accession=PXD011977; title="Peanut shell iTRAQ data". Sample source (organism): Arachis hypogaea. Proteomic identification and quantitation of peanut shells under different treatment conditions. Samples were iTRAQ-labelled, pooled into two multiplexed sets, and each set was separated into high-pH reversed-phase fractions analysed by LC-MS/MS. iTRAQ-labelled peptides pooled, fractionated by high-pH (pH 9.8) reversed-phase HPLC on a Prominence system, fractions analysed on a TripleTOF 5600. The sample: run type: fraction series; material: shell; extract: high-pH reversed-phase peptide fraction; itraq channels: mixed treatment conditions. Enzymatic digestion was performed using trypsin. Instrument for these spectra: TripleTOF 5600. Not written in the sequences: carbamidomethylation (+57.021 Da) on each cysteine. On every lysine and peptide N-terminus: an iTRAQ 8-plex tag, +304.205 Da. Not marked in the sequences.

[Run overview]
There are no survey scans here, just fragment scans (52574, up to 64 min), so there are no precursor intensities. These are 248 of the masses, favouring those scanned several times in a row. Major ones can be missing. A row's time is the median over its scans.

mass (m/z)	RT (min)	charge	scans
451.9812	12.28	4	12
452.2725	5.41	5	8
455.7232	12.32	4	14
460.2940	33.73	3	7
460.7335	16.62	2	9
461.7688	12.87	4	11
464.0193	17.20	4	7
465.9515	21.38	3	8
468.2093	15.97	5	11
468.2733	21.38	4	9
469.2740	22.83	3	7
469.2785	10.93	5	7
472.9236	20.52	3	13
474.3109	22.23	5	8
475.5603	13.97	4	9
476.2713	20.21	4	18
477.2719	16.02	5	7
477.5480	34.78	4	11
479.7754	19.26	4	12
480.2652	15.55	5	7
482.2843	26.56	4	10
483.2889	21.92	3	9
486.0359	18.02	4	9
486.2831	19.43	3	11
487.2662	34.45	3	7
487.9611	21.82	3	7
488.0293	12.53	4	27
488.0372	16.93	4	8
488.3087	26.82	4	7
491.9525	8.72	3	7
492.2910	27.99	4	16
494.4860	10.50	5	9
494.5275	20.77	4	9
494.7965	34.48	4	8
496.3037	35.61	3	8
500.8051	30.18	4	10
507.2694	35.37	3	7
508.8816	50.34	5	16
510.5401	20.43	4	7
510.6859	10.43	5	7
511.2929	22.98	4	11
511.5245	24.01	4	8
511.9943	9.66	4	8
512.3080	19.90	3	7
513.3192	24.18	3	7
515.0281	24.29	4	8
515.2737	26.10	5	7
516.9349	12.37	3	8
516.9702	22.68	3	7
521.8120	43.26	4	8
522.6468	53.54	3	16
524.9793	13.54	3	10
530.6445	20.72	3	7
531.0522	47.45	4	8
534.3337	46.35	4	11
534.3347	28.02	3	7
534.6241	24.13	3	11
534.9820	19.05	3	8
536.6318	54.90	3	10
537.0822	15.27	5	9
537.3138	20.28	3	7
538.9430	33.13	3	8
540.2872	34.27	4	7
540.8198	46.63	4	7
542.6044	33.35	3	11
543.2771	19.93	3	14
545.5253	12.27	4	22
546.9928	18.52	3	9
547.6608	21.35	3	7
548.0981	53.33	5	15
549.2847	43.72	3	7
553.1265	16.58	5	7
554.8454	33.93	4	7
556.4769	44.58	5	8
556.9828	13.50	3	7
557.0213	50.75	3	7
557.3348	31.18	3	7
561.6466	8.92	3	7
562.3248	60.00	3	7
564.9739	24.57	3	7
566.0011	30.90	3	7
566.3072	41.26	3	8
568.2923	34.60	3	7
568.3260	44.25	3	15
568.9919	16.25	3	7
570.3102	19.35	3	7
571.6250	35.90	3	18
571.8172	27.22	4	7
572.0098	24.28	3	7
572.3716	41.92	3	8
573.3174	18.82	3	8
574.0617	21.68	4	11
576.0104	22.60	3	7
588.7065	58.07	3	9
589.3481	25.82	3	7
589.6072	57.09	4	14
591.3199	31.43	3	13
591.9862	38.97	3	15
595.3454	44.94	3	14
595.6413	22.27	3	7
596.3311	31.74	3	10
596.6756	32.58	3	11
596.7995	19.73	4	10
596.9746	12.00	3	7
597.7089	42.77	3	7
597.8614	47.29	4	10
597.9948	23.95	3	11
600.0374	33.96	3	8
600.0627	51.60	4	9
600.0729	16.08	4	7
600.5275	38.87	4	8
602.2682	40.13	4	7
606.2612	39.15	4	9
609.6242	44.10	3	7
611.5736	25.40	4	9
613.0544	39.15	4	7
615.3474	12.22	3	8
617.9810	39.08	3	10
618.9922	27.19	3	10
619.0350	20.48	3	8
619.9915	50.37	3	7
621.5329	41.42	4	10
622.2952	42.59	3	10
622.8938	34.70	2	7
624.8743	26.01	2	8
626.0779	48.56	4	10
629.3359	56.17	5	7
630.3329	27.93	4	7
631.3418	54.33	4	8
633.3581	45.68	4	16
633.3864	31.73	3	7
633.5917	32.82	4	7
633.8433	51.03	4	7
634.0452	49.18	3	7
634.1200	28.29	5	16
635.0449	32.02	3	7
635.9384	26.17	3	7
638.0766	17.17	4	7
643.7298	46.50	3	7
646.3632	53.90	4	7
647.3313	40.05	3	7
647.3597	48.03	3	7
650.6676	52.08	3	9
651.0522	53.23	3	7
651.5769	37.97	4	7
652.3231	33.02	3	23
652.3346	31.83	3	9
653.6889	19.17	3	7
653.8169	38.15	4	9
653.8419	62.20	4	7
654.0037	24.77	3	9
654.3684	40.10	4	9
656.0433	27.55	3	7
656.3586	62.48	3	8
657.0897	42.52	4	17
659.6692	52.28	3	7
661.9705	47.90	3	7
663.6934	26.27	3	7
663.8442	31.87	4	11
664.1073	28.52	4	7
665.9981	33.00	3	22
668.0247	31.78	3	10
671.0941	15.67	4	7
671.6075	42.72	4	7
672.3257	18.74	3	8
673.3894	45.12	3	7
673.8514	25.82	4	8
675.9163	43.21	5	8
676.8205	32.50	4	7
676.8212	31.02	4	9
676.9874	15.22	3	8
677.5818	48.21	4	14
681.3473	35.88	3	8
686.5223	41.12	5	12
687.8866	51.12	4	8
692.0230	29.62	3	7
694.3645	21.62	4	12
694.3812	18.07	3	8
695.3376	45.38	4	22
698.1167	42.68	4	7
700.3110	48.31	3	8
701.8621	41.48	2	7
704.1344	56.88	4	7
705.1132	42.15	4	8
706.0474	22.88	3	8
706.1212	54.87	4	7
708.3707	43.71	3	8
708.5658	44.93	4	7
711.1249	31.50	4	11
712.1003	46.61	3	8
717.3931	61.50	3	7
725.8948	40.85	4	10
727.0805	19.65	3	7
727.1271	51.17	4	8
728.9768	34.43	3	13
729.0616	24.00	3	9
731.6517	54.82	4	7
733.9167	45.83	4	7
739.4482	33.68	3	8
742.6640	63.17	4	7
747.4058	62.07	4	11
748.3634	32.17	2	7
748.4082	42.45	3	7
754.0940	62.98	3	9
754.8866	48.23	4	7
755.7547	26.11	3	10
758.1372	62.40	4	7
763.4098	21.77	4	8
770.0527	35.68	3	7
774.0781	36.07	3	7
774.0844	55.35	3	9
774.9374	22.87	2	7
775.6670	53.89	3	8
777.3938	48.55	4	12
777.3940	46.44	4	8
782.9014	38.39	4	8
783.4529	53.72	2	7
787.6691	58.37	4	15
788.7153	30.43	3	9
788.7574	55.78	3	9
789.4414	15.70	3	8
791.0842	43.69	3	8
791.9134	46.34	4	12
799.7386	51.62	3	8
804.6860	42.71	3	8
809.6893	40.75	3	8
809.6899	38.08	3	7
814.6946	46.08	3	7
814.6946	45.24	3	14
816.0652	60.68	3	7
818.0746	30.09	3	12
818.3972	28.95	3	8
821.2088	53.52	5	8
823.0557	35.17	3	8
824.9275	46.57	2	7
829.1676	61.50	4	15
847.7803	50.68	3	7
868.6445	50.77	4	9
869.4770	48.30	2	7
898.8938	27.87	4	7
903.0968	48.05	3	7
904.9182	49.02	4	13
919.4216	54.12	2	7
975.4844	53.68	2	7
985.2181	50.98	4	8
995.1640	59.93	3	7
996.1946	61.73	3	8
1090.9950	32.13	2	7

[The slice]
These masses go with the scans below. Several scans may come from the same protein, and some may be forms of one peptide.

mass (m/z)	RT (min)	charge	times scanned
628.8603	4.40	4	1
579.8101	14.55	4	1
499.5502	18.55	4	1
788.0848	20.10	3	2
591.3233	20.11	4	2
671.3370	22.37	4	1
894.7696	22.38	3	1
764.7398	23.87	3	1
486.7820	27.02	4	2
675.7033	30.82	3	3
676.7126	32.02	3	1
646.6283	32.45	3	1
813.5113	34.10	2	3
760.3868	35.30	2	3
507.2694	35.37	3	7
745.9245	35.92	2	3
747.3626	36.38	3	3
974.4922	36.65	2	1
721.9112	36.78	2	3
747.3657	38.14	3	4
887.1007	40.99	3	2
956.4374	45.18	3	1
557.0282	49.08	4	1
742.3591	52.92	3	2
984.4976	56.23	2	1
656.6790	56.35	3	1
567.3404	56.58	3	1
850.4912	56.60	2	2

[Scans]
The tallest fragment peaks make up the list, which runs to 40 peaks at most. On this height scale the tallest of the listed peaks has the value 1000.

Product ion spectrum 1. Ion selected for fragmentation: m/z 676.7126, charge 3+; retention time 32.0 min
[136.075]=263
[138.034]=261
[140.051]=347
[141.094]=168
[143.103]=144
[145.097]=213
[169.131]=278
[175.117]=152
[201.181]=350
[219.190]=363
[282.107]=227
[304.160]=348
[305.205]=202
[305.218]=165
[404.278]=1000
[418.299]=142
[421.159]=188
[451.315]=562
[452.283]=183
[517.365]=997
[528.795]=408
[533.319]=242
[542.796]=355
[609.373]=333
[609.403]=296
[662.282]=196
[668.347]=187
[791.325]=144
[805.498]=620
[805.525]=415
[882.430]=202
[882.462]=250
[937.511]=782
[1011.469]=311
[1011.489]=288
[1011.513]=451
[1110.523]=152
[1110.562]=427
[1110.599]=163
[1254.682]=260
Annotated peaks: 451.315 is y1, 805.498 is y5, 452.283 is b1, 668.347 is b3, 882.462 is b5, 1011.489 is b6, 1110.562 is b7
Top hit: FTDVDEVIPVSAK, almost certain, 99%

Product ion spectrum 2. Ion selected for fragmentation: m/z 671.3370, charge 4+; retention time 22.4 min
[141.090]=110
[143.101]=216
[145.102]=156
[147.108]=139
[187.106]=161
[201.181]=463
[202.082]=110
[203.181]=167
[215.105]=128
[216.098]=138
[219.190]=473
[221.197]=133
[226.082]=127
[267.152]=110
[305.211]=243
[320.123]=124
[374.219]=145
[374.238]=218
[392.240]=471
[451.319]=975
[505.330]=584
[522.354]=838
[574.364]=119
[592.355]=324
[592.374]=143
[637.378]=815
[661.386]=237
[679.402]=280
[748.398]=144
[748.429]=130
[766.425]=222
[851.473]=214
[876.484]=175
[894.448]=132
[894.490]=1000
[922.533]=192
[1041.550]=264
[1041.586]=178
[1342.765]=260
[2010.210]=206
Annotated peaks: 451.319 is y1, 522.354 is y2, 637.378 is y3, 851.473 is y5, 922.533 is y6, 392.240 is b1, 505.330 is b2, 592.355 is b3, 679.402 is b4, 766.425 is b5, 894.490 is b6, 1041.550 is b7, 661.386 is b4-H2O, 748.429 is b5-H2O, 876.484 is b6-H2O, 187.106 is int DV-CO, 202.082 is int NS, 215.105 is int DV, 216.098 is int SQ, 320.123 is int FGD, 305.211 is cleaved tag
Top hit: SISSSQFFGDQNSAADVDAK, almost certain, 99%

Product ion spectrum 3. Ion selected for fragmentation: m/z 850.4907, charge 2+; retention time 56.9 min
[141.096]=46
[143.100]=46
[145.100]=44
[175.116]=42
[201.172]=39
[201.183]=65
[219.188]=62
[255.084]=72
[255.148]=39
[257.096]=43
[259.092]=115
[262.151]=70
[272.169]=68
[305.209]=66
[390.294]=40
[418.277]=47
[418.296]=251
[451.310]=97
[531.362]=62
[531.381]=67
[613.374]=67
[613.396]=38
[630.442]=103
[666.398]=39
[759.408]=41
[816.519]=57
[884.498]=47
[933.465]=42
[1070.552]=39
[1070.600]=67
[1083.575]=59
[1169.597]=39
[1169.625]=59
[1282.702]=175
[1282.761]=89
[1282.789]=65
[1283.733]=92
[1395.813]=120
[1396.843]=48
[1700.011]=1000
Annotated peaks: 175.116 is y1, 272.169 is y2, 613.374 is y5, 884.498 is y8, 1070.552 is y9, 1169.625 is y10, 1282.702 is y11, 418.296 is b1, 531.381 is b2, 630.442 is b3, 816.519 is b4, 255.148 is y2-NH3, 390.294 is a1, 305.209 is cleaved tag
Top hit: ILVWVGDEIVPR, almost certain, 99%

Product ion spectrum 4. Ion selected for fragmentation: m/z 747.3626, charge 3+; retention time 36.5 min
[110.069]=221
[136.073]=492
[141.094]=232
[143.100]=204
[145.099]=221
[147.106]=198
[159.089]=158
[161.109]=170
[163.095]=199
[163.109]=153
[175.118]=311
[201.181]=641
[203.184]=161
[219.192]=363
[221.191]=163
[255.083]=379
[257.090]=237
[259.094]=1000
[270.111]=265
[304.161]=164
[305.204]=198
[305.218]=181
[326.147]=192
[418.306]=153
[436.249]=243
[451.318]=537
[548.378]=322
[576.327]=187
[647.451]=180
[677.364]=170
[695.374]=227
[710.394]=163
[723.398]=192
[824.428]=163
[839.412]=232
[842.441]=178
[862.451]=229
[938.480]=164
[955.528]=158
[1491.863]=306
Annotated peaks: 175.118 is y1, 839.412 is y6, 436.249 is b1, 695.374 is b4, 842.441 is b5, 955.528 is b6, 862.451 is y7-CH4SO, 677.364 is b4-H2O, 824.428 is b5-H2O
Top hit: MASTFIGNSTSIQEM[+15.9949]FR, highly likely, 90%

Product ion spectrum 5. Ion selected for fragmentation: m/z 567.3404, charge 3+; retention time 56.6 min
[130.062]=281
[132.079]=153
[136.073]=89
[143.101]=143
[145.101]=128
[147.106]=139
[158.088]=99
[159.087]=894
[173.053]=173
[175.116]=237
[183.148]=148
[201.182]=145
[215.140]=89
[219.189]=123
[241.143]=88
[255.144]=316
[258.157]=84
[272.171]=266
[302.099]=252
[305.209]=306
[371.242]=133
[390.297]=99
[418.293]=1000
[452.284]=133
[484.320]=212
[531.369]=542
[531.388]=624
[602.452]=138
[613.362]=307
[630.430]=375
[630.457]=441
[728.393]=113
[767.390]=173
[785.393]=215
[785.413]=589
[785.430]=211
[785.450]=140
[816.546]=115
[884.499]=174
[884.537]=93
Same neutral mass as scan 3, in a different charge state and at about the same time. Shared peaks include scan 3's b1, b2, b3, y1, y2, y5 and y8.
Annotated peaks: 175.116 is y1, 272.171 is y2, 371.242 is y3, 484.320 is y4, 613.362 is y5, 728.393 is y6, 785.413 is y7, 884.499 is y8, 418.293 is b1, 531.388 is b2, 630.457 is b3, 255.144 is y2-NH3, 767.390 is y7-H2O, 390.297 is a1, 602.452 is a3, 302.099 is int GDE, 305.209 is cleaved tag
Top hit: ILVWVGDEIVPR, almost certain, 99%

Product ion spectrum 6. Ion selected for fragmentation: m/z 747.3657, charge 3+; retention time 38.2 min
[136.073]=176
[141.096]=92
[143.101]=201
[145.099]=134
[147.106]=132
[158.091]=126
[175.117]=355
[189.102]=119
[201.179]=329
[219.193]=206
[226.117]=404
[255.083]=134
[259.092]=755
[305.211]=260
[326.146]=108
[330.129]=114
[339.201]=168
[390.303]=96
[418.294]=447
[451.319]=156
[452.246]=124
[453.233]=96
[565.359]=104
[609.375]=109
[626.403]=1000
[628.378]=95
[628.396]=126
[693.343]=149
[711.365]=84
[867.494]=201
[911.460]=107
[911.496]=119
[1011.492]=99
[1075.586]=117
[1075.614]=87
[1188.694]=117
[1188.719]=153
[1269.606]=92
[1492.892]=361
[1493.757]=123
Annotated peaks: 175.117 is y1, 453.233 is y3, 1011.492 is y8, 1269.606 is y11, 452.246 is b1, 711.365 is b4, 158.091 is y1-NH3, 693.343 is b4-H2O, 305.211 is cleaved tag
Top hit: M[+15.9949]ASTFIGNSTSIQEMFR, about even, 45%; or MSSTFIGNSTSIQEMFR, less likely, 35%

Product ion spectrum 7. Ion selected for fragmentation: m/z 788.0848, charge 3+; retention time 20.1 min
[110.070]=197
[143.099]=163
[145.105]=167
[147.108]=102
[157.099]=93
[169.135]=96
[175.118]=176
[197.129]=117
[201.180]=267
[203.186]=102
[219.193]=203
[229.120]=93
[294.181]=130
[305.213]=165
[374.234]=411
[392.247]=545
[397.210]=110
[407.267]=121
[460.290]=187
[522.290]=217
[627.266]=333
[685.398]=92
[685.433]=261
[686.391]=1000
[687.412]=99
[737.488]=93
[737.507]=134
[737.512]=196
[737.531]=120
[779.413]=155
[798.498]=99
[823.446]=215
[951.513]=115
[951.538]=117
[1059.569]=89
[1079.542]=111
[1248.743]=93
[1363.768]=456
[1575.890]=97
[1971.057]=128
Annotated peaks: 175.118 is y1, 460.290 is y4, 686.391 is y6, 823.446 is y7, 951.513 is y8, 1079.542 is y9, 1971.057 is y18, 392.247 is b1, 798.498 is b5, 294.181 is int PPV, 407.267 is int PPVI, 110.070 is immonium H, 305.213 is cleaved tag
Top hit: SPPVIDAADLQQHPEATLR, highly likely, 90%

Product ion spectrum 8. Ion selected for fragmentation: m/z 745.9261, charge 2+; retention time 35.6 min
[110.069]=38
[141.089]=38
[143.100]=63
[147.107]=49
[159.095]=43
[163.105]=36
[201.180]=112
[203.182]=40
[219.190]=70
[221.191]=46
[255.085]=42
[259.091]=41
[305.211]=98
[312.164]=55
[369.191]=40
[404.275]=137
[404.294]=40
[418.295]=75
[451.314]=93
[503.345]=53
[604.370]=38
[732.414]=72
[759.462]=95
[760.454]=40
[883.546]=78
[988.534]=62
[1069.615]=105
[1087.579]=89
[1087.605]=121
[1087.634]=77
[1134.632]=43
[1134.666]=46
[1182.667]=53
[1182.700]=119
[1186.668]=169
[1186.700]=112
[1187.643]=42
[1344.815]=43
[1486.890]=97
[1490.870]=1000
Annotated peaks: 759.462 is y7, 988.534 is y9, 1087.579 is y10, 404.275 is b1, 503.345 is b2, 732.414 is b4, 312.164 is y3-NH3, 369.191 is y4-NH3, 1087.634 is b7-H2O, 305.211 is cleaved tag
Top hit: VVNDIIFGPGR, highly likely, 90%

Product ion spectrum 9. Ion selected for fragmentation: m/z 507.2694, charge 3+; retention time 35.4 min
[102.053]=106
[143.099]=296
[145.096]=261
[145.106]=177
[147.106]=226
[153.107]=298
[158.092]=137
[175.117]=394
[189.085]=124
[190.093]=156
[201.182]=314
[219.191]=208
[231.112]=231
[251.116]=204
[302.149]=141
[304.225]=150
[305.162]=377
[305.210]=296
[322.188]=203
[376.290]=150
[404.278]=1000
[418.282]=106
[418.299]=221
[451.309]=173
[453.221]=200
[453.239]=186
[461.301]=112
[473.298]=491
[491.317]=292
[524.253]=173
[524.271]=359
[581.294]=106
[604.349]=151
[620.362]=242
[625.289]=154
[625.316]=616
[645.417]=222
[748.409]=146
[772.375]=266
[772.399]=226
Annotated peaks: 175.117 is y1, 322.188 is y2, 453.221 is y3, 524.271 is y4, 625.316 is y5, 772.375 is y6, 404.278 is b1, 491.317 is b2, 620.362 is b3, 748.409 is b4, 158.092 is y1-NH3, 305.162 is y2-NH3, 473.298 is b2-H2O, 376.290 is a1, 305.210 is cleaved tag
Top hit: VSEQFTAMFR, almost certain, 99%

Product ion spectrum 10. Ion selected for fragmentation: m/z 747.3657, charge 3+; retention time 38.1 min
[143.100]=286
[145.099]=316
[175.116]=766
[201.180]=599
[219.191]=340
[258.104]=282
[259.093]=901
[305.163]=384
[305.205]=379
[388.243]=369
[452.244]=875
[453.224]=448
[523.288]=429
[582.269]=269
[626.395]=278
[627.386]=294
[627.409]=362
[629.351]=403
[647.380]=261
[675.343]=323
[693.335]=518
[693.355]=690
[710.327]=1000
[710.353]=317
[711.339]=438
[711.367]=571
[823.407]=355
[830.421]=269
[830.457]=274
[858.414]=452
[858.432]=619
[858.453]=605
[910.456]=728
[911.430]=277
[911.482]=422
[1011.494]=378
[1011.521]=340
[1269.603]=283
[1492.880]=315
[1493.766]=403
Annotated peaks: 175.116 is y1, 453.224 is y3, 582.269 is y4, 710.327 is y5, 823.407 is y6, 910.456 is y7, 1011.494 is y8, 1269.603 is y11, 523.288 is b2, 711.367 is b4, 858.432 is b5, 305.163 is y2-NH3, 693.355 is b4-H2O
Top hit: MSSTFIGNSTSIQEMFR, more likely than not, 75%; or M[+15.9949]ASTFIGNSTSIQEMFR, less likely, 15%

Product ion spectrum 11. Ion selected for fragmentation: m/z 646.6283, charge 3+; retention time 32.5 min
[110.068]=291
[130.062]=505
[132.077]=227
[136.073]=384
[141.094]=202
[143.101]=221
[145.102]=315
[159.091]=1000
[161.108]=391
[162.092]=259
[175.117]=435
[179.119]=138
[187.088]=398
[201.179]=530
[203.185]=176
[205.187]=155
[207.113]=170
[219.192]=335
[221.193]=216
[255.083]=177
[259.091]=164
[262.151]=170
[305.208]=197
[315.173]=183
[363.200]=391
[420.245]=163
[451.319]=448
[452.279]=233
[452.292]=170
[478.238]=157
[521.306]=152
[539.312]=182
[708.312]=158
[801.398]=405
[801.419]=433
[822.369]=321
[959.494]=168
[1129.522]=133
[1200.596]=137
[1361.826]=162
Annotated peaks: 175.117 is y1, 262.151 is y2, 363.200 is y3, 708.312 is y6, 822.369 is y7, 452.279 is b1, 539.312 is b2, 801.398 is b4, 521.306 is b2-H2O, 159.091 is immonium W
Top hit: FSFDWENTEDTSR, almost certain, 99%

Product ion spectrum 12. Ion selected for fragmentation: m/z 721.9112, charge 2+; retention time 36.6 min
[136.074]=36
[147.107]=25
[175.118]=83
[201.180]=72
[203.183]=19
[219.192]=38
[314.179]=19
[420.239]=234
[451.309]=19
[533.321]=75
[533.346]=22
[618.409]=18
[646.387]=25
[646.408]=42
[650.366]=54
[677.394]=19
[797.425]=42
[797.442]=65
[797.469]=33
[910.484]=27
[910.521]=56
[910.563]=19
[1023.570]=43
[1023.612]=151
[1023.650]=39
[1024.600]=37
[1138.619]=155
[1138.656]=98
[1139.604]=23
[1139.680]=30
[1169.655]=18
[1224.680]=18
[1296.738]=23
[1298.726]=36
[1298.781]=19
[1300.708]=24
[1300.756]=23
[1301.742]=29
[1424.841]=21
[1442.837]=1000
Annotated peaks: 175.118 is y1, 650.366 is y6, 797.425 is y7, 910.521 is y8, 1023.612 is y9, 420.239 is b1, 533.321 is b2, 646.408 is b3, 1169.655 is b8, 314.179 is y3-NH3, 618.409 is a3, 1442.837 is prec, 136.074 is immonium Y
Top hit: DLIFGYVGVR, almost certain, 99%

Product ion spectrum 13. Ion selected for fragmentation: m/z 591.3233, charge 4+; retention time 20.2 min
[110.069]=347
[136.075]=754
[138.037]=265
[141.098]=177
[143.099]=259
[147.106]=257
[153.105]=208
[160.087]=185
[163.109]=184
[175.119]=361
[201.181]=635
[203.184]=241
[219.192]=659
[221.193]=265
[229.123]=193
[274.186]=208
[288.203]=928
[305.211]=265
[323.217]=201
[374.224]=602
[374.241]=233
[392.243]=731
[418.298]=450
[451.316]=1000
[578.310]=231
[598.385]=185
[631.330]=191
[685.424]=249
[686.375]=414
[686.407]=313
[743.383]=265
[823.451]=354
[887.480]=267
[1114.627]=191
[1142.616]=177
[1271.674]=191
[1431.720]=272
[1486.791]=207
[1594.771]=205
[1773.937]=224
Same neutral mass as scan 7, in a different charge state and at about the same time. Shared peaks include scan 7's b1, y1, y6 and y7.
Annotated peaks: 175.119 is y1, 288.203 is y2, 686.375 is y6, 823.451 is y7, 392.243 is b1, 685.424 is b4, 1773.937 is b14, 887.480 is b14²⁺, 1431.720 is y13-H2O, 110.069 is immonium H, 305.211 is cleaved tag
Top hit: SPPVIDAADLQQHPEATLR, highly likely, 90%

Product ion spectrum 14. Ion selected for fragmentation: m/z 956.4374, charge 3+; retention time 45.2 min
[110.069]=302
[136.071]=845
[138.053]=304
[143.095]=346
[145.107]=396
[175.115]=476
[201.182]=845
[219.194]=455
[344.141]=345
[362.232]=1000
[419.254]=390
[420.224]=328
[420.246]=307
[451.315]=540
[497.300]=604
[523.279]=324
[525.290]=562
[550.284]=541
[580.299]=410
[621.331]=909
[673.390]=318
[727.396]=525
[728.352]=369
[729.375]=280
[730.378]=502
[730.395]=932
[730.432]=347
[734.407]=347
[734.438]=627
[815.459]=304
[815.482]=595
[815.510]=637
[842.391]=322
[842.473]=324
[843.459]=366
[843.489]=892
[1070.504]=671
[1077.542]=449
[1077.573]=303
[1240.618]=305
Annotated peaks: 523.279 is y4, 580.299 is y5, 842.391 is y7, 1070.504 is y9, 419.254 is b1, 621.331 is b3, 734.407 is b4, 1077.542 is b7, 1240.618 is b8, 110.069 is immonium H
Top hit: NMALLDDYEADELDLDFGPNHR, highly likely, 90%

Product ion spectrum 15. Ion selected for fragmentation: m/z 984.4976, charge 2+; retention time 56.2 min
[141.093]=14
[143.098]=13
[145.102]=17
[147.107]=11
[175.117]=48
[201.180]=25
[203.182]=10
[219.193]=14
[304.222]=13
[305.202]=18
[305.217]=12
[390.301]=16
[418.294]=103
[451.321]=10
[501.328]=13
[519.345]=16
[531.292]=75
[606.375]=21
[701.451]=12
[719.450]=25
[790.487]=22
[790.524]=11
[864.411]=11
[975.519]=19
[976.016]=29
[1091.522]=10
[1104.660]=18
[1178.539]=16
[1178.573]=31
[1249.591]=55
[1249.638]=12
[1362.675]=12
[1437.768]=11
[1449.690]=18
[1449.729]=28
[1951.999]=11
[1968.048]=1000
Annotated peaks: 175.117 is y1, 531.292 is y4, 1091.522 is y9, 1178.539 is y10, 1249.591 is y11, 1362.675 is y12, 1449.690 is y13, 418.294 is b1, 519.345 is b2, 606.375 is b3, 719.450 is b4, 790.487 is b5, 1104.660 is b8, 1437.768 is b11, 501.328 is b2-H2O, 701.451 is b4-H2O, 390.301 is a1, 975.519 is prec-H2O²⁺, 976.016 is prec-NH3²⁺, 1968.048 is prec
Top hit: LTSLASNLMSDLQDR, almost certain, 99%

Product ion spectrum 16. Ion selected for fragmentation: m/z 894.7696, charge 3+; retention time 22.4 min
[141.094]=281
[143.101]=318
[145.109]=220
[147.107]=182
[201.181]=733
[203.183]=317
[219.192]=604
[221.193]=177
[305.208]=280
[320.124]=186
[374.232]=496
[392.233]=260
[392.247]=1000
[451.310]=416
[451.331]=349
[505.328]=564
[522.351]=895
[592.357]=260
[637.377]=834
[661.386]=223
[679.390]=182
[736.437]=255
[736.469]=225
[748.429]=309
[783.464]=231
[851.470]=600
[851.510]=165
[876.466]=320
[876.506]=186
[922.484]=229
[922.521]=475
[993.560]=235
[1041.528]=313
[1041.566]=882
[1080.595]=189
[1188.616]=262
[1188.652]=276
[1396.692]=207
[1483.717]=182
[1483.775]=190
Same neutral mass as scan 2, at another charge and at about the same time. Shared peaks include scan 2's b3, b4, b7, y1, y2, y3, y5 and y6.
Annotated peaks: 451.310 is y1, 522.351 is y2, 637.377 is y3, 736.437 is y4, 851.470 is y5, 922.521 is y6, 993.560 is y7, 1080.595 is y8, 392.247 is b1, 505.328 is b2, 592.357 is b3, 679.390 is b4, 1041.566 is b7, 1188.616 is b8, 661.386 is b4-H2O, 748.429 is b5-H2O, 876.466 is b6-H2O, 320.124 is int FGD
Top hit: SISSSQFFGDQNSAADVDAK, almost certain, 99%

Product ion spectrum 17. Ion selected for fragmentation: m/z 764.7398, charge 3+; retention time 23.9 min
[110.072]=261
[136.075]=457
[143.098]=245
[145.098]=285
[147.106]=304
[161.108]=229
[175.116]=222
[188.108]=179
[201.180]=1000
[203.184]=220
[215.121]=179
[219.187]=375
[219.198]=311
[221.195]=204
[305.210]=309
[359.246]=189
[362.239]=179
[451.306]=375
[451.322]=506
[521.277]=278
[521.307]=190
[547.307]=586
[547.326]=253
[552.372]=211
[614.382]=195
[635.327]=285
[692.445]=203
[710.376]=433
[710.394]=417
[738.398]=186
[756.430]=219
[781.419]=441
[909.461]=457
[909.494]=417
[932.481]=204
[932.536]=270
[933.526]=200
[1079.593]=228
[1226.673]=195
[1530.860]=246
Annotated peaks: -
Top hit: not identified

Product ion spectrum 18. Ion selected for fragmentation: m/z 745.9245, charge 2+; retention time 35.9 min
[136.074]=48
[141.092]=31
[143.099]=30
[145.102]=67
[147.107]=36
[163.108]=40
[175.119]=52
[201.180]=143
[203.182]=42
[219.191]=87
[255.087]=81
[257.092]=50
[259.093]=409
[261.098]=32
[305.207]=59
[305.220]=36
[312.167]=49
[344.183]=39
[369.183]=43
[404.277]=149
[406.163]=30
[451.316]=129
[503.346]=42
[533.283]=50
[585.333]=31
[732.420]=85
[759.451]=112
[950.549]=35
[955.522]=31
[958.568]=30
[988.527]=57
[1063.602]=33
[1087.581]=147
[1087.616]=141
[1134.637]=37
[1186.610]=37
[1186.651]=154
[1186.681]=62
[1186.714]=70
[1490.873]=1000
The same precursor as scan 8 and at about the same time. The peaks in common include that scan's b1, b2, b4, y7, y9 and y10.
Annotated peaks: 175.119 is y1, 533.283 is y5, 759.451 is y7, 988.527 is y9, 1087.581 is y10, 404.277 is b1, 503.346 is b2, 732.420 is b4, 958.568 is b6, 312.167 is y3-NH3, 369.183 is y4-NH3
Top hit: VVNDIIFGPGR, almost certain, 99%

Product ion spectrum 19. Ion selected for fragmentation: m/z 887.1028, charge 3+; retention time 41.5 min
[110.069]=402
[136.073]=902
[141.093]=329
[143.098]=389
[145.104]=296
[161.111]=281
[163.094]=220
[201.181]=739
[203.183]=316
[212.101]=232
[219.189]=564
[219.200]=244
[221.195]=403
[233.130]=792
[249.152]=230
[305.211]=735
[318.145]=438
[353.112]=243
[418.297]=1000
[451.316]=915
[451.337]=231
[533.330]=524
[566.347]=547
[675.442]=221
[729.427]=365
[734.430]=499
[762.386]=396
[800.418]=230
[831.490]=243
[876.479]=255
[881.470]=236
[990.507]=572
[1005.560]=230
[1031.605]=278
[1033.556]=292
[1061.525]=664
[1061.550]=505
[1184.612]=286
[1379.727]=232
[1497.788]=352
Annotated peaks: 451.316 is y1, 566.347 is y2, 418.297 is b1, 533.330 is b2, 762.386 is b4, 990.507 is b6, 1061.550 is b7, 1033.556 is a7, 318.145 is int PYG, 136.073 is immonium Y, 305.211 is cleaved tag
Top hit: IN[+0.9840]DNVEAPYGYM[+15.9949]ELYDK, about even, 60%; or INDN[+0.9840]VEAPYGYM[+15.9949]ELYDK, less likely, 15%

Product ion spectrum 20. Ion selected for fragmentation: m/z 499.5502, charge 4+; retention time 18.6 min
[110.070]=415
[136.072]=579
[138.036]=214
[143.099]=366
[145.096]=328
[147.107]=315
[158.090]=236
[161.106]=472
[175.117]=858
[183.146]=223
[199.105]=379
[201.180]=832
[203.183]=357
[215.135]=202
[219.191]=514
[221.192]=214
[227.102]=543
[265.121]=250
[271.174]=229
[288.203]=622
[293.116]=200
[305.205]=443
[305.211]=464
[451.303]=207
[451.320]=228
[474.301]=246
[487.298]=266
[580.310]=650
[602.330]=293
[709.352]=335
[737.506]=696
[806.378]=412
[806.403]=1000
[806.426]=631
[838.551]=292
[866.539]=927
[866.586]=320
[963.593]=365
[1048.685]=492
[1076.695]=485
Annotated peaks: 175.117 is y1, 288.203 is y2, 580.310 is y4, 709.352 is y5, 806.403 is y6, 737.506 is b1, 866.539 is b2, 963.593 is b3, 1076.695 is b4, 158.090 is y1-NH3, 271.174 is y2-NH3, 838.551 is a2, 305.211 is cleaved tag
Top hit: KEPIIPEYELR, almost certain, 99%

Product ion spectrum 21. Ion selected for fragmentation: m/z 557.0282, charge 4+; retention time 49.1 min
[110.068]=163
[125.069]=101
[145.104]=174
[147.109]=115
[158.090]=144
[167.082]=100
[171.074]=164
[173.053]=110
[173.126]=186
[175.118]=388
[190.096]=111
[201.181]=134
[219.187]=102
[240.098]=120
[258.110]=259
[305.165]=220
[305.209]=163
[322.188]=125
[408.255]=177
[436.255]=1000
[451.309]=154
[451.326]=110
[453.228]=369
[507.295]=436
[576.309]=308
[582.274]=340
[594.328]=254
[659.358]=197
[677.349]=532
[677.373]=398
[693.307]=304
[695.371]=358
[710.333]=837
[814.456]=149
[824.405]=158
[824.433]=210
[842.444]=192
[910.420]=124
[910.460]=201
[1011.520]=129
Annotated peaks: 175.118 is y1, 322.188 is y2, 453.228 is y3, 582.274 is y4, 710.333 is y5, 910.460 is y7, 436.255 is b1, 507.295 is b2, 594.328 is b3, 695.371 is b4, 842.444 is b5, 158.090 is y1-NH3, 305.165 is y2-NH3, 693.307 is y5-NH3, 576.309 is b3-H2O, 677.349 is b4-H2O, 824.433 is b5-H2O, 408.255 is a1, 240.098 is int QE-H2O, 258.110 is int QE
Top hit: MASTFIGNSTSIQEMFR via the M+1 peak, highly likely, 85%; or MASTFIGN[+0.9840]STSIQEMFR, less likely, 15%

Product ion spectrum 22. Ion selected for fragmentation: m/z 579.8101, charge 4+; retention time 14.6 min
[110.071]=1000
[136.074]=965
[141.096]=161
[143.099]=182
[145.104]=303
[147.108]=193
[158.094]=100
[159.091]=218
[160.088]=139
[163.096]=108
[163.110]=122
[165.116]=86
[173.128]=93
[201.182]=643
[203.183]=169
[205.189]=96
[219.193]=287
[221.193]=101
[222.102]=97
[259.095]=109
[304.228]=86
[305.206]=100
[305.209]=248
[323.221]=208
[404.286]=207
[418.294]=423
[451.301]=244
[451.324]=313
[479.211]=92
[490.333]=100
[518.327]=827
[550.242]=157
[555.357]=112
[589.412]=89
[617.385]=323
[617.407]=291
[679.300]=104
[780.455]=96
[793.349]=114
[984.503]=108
Annotated peaks: 451.324 is y1, 418.294 is b1, 555.357 is b2, 984.503 is b6, 110.071 is immonium H, 159.091 is immonium W
Top hit: LHQGEDWHSIGDSVK, highly likely, 90%

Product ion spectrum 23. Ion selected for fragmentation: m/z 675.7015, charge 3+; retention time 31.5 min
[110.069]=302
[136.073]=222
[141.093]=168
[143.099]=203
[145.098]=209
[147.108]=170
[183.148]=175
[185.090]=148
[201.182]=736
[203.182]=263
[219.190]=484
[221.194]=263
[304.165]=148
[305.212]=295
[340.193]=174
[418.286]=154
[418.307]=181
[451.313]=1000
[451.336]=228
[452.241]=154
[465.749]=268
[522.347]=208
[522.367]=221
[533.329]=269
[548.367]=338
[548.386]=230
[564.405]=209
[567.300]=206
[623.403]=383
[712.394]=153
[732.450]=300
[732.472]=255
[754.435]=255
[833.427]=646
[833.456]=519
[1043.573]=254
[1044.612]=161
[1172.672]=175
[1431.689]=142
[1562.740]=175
Annotated peaks: 451.313 is y1, 548.367 is y2, 732.450 is y4, 452.241 is b1, 305.212 is cleaved tag
Top hit: M[+15.9949]M[+15.9949]LTFSVFPSPK, highly likely, 90%

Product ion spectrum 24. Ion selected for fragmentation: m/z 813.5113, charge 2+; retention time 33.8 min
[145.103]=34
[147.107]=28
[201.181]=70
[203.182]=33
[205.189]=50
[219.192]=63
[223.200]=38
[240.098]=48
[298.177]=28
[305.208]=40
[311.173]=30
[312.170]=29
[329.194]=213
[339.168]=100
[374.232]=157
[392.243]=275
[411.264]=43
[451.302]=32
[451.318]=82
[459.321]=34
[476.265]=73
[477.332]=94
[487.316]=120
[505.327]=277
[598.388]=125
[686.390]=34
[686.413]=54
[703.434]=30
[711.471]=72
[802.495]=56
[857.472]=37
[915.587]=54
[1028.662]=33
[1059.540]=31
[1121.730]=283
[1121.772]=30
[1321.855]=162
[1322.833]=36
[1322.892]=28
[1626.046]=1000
Annotated peaks: 451.318 is y1, 598.388 is y2, 711.471 is y3, 1121.730 is y7, 392.243 is b1, 505.327 is b2, 703.434 is b4, 802.495 is b5, 915.587 is b6, 1028.662 is b7, 487.316 is b2-H2O, 477.332 is a2, 1626.046 is prec, 298.177 is int PTV
Top hit: SIPTVIIFK, almost certain, 99%

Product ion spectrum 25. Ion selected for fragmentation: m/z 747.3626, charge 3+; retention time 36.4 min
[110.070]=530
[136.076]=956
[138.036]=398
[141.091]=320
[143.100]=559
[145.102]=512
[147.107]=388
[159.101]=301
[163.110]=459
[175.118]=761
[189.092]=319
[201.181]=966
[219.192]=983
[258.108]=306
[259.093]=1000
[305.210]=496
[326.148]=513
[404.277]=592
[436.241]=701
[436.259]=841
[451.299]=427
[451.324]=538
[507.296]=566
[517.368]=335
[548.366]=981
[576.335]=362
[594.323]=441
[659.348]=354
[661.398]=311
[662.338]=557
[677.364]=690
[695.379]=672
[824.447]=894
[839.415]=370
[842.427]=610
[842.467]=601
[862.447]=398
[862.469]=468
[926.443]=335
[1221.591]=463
The same precursor as scan 4 and at about the same time. Shared peaks include that scan's b1, b4, b5, y1 and y6.
Annotated peaks: 175.118 is y1, 839.415 is y6, 926.443 is y7, 436.259 is b1, 507.296 is b2, 594.323 is b3, 695.379 is b4, 842.427 is b5, 862.447 is y7-CH4SO, 1221.591 is y11-CH4SO, 677.364 is b4-H2O, 824.447 is b5-H2O
Top hit: MASTFIGNSTSIQEM[+15.9949]FR, almost certain, 99%

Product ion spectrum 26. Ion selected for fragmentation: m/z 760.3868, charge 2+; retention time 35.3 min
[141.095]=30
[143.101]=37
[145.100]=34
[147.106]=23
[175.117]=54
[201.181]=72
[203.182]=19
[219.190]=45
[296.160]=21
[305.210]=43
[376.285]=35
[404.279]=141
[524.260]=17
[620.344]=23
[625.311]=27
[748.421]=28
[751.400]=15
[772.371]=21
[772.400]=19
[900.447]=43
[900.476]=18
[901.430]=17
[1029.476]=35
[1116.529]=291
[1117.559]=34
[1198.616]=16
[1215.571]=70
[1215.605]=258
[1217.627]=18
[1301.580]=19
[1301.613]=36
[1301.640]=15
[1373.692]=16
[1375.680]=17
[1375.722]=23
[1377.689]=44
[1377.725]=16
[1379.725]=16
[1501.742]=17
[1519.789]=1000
The same neutral mass as scan 9, at another charge and at about the same time. Recurring here: scan 9's b1, b4, y1, y4, y5 and y6.
Annotated peaks: 175.117 is y1, 524.260 is y4, 625.311 is y5, 772.371 is y6, 900.447 is y7, 1029.476 is y8, 1116.529 is y9, 404.279 is b1, 620.344 is b3, 748.421 is b4, 1198.616 is b8, 376.285 is a1, 751.400 is prec-H2O²⁺, 1519.789 is prec, 305.210 is cleaved tag
Top hit: VSEQFTAMFR, almost certain, 99%

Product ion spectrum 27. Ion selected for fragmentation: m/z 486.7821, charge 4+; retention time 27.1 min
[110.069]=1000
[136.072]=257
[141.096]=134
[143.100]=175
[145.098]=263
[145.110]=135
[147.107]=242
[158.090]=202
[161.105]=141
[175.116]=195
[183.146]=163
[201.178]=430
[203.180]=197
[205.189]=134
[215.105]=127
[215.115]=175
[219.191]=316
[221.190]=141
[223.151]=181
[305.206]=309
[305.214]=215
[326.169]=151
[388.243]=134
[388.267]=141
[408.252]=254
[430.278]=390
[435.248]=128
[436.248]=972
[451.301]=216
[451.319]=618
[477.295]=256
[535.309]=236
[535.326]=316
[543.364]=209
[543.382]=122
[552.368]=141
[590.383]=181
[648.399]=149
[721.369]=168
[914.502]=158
Annotated peaks: -
Top hit: no confident match

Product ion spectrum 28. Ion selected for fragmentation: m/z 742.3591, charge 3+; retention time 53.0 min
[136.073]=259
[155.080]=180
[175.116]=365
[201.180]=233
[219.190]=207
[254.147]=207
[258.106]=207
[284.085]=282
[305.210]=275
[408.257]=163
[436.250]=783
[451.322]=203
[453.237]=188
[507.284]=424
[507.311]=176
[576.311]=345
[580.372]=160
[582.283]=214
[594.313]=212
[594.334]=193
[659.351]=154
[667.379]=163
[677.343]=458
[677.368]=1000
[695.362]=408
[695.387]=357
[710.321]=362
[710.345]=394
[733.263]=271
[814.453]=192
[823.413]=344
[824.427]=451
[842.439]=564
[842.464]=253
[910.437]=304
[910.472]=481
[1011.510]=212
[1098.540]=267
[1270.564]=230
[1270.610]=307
Relative to scan 4, this peptide measures about 15.01 Da lighter. Shared peaks include that scan's b1, b4, b5 and y1.
Annotated peaks: 175.116 is y1, 453.237 is y3, 710.321 is y5, 823.413 is y6, 910.437 is y7, 1011.510 is y8, 1098.540 is y9, 1270.564 is y11, 436.250 is b1, 507.284 is b2, 594.313 is b3, 695.362 is b4, 842.439 is b5, 576.311 is b3-H2O, 677.368 is b4-H2O, 824.427 is b5-H2O, 408.257 is a1, 258.106 is int QE, 305.210 is cleaved tag
Top hit: MASTFIGN[+0.9840]STSIQEMFR, highly likely, 90%; or MASTFIGNSTSIQEMFR via the M+1 peak, less likely, 5%

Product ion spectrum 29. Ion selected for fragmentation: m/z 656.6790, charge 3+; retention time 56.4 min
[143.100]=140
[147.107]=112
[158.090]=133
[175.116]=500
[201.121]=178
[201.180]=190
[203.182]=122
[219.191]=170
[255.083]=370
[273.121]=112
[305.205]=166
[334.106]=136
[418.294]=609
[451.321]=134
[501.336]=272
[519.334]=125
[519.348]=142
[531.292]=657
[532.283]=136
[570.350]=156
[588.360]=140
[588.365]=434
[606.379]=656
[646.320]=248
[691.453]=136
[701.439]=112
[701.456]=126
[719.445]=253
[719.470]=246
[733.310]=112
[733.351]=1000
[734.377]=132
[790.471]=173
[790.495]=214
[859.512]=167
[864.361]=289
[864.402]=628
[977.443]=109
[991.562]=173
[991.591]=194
Same neutral mass as scan 15, in a different charge state and at about the same time. Recurring here: that scan's b1, b2, b3, b5, y1 and y4.
Annotated peaks: 175.116 is y1, 531.292 is y4, 646.320 is y5, 733.351 is y6, 864.402 is y7, 418.294 is b1, 519.348 is b2, 606.379 is b3, 719.470 is b4, 790.495 is b5, 991.562 is b7, 158.090 is y1-NH3, 273.121 is y2-NH3, 501.336 is b2-H2O, 588.365 is b3-H2O, 701.456 is b4-H2O, 859.512 is b6-H2O, 334.106 is int MSD
Top hit: LTSLASNLMSDLQDR, almost certain, 99%

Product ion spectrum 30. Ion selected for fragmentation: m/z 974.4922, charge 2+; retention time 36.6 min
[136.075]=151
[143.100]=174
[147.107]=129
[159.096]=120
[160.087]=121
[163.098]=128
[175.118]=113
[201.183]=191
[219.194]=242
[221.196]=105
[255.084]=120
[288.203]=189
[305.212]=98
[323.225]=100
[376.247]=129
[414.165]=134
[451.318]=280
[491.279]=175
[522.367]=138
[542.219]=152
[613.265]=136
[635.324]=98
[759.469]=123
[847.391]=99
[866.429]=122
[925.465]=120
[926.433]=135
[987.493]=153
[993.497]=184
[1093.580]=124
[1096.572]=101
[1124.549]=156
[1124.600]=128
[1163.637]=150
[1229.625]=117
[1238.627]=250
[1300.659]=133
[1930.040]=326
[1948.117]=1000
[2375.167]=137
Annotated peaks: 175.118 is y1, 987.493 is y8, 1300.659 is y11, 305.212 is cleaved tag
Top hit: TLEDVVGQIEEQQR, about even, 60%

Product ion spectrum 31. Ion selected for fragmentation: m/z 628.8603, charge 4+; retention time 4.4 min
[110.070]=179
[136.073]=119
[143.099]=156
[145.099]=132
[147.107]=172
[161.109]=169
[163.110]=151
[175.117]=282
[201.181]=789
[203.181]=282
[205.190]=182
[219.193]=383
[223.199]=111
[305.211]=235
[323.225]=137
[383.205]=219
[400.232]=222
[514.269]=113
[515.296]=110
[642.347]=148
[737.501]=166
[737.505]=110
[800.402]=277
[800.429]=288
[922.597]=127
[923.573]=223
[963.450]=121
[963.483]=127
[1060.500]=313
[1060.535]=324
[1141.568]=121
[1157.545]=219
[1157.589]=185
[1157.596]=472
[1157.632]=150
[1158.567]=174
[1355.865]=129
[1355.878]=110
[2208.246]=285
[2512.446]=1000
Annotated peaks: 175.117 is y1, 400.232 is y3, 514.269 is y4, 800.402 is y7, 963.450 is y8, 1060.500 is y9, 1157.589 is y10, 737.505 is b1, 923.573 is b3, 1355.878 is b4, 383.205 is y3-NH3, 136.073 is immonium Y, 305.211 is cleaved tag
Top hit: KGEKPPYGTQNPQR, almost certain, 99%

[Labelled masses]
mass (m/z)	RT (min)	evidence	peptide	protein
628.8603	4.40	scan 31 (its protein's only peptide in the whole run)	KGEKPPYGTQNPQR	NADH dehydrogenase [ubiquinone] flavoprotein 2 (A0A445C8V8) (rests on one peptide)
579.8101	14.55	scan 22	LHQGEDWHSIGDSVK	Bet v I/Major latex protein domain-containing protein (A0A445BZD0)
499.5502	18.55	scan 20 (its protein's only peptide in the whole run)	KEPIIPEYELR	2-carboxy-D-arabinitol-1-phosphatase (A0A445E4X6) (rests on one peptide)
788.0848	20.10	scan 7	SPPVIDAADLQQHPEATLR	FAM86 N-terminal domain-containing protein (A0A444YK47)
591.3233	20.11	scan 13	SPPVIDAADLQQHPEATLR	FAM86 N-terminal domain-containing protein (A0A444YK47)
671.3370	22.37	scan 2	SISSSQFFGDQNSAADVDAK	Arf-GAP domain-containing protein (A0A445EVC7)
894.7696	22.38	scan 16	SISSSQFFGDQNSAADVDAK	Arf-GAP domain-containing protein (A0A445EVC7)
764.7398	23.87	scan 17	unlabelled	-
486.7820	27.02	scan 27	unlabelled	-
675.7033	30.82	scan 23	M[+15.9949]M[+15.9949]LTFSVFPSPK	Tubulin beta chain (A0A444XW61)
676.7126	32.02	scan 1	FTDVDEVIPVSAK	Era-type G domain-containing protein (A0A444X413)
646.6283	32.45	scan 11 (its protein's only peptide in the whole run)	FSFDWENTEDTSR	DEAD-box ATP-dependent RNA helicase 21 (A0A445AYA8) (rests on one peptide)
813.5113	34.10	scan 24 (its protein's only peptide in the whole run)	SIPTVIIFK	Thioredoxin domain-containing protein (A0A444Y4E5) (rests on one peptide)
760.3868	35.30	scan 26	VSEQFTAMFR	Tubulin beta chain (A0A444XW61)
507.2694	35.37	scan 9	VSEQFTAMFR	Tubulin beta chain (A0A444XW61)
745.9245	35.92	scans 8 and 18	VVNDIIFGPGR	FAM86 N-terminal domain-containing protein (A0A444YK47)
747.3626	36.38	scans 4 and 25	MASTFIGNSTSIQEM[+15.9949]FR	Tubulin beta chain (A0A444XW61)
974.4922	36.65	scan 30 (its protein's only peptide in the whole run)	TLEDVVGQIEEQQR (uncertain)	C3H1-type domain-containing protein (A0A445C6P1), if the peptide is right (rests on one peptide)
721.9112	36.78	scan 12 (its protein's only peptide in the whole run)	DLIFGYVGVR	Thioredoxin domain-containing protein (A0A445APB3) (rests on one peptide)
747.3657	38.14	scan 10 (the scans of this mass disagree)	MSSTFIGNSTSIQEMFR (uncertain)	-
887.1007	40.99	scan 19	IN[+0.9840]DNVEAPYGYM[+15.9949]ELYDK (uncertain)	Bet v I/Major latex protein domain-containing protein (A0A445BZD0), if the peptide is right
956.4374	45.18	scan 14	NMALLDDYEADELDLDFGPNHR	Era-type G domain-containing protein (A0A444X413)
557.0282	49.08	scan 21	MASTFIGNSTSIQEMFR via the M+1 peak	Tubulin beta chain (A0A444XW61)
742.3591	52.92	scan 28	MASTFIGN[+0.9840]STSIQEMFR	Tubulin beta chain (A0A444XW61)
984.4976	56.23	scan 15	LTSLASNLMSDLQDR	Arf-GAP domain-containing protein (A0A445EVC7)
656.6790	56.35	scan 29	LTSLASNLMSDLQDR	Arf-GAP domain-containing protein (A0A445EVC7)
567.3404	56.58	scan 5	ILVWVGDEIVPR	FAM86 N-terminal domain-containing protein (A0A444YK47)
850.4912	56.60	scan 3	ILVWVGDEIVPR	FAM86 N-terminal domain-containing protein (A0A444YK47)

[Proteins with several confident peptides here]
- Scans 1 and 14: 2 peptides of Era-type G domain-containing protein (Ahy_B10g103674, A0A444X413). These scans cover residues 98-119 and 260-272 of its 419 residues.
- Scans 2, 15, 16 and 29: 2 peptides of Arf-GAP domain-containing protein (Ahy_A01g004093, A0A445EVC7). These scans cover residues 263-282 and 342-356 of its 358 residues.
- Scans 3, 5, 7, 8, 13 and 18: 3 peptides of FAM86 N-terminal domain-containing protein (Ahy_B06g081092, A0A444YK47). These scans cover residues 459-469, 539-557 and 656-667 of its 949 residues.
- Scans 4, 9, 21, 23, 25, 26 and 28: 3 peptides of Tubulin beta chain (Ahy_B09g100240, A0A444XW61). These scans cover residues 163-174, 363-379 and 381-390 of its 448 residues. Scan 6 may belong here too.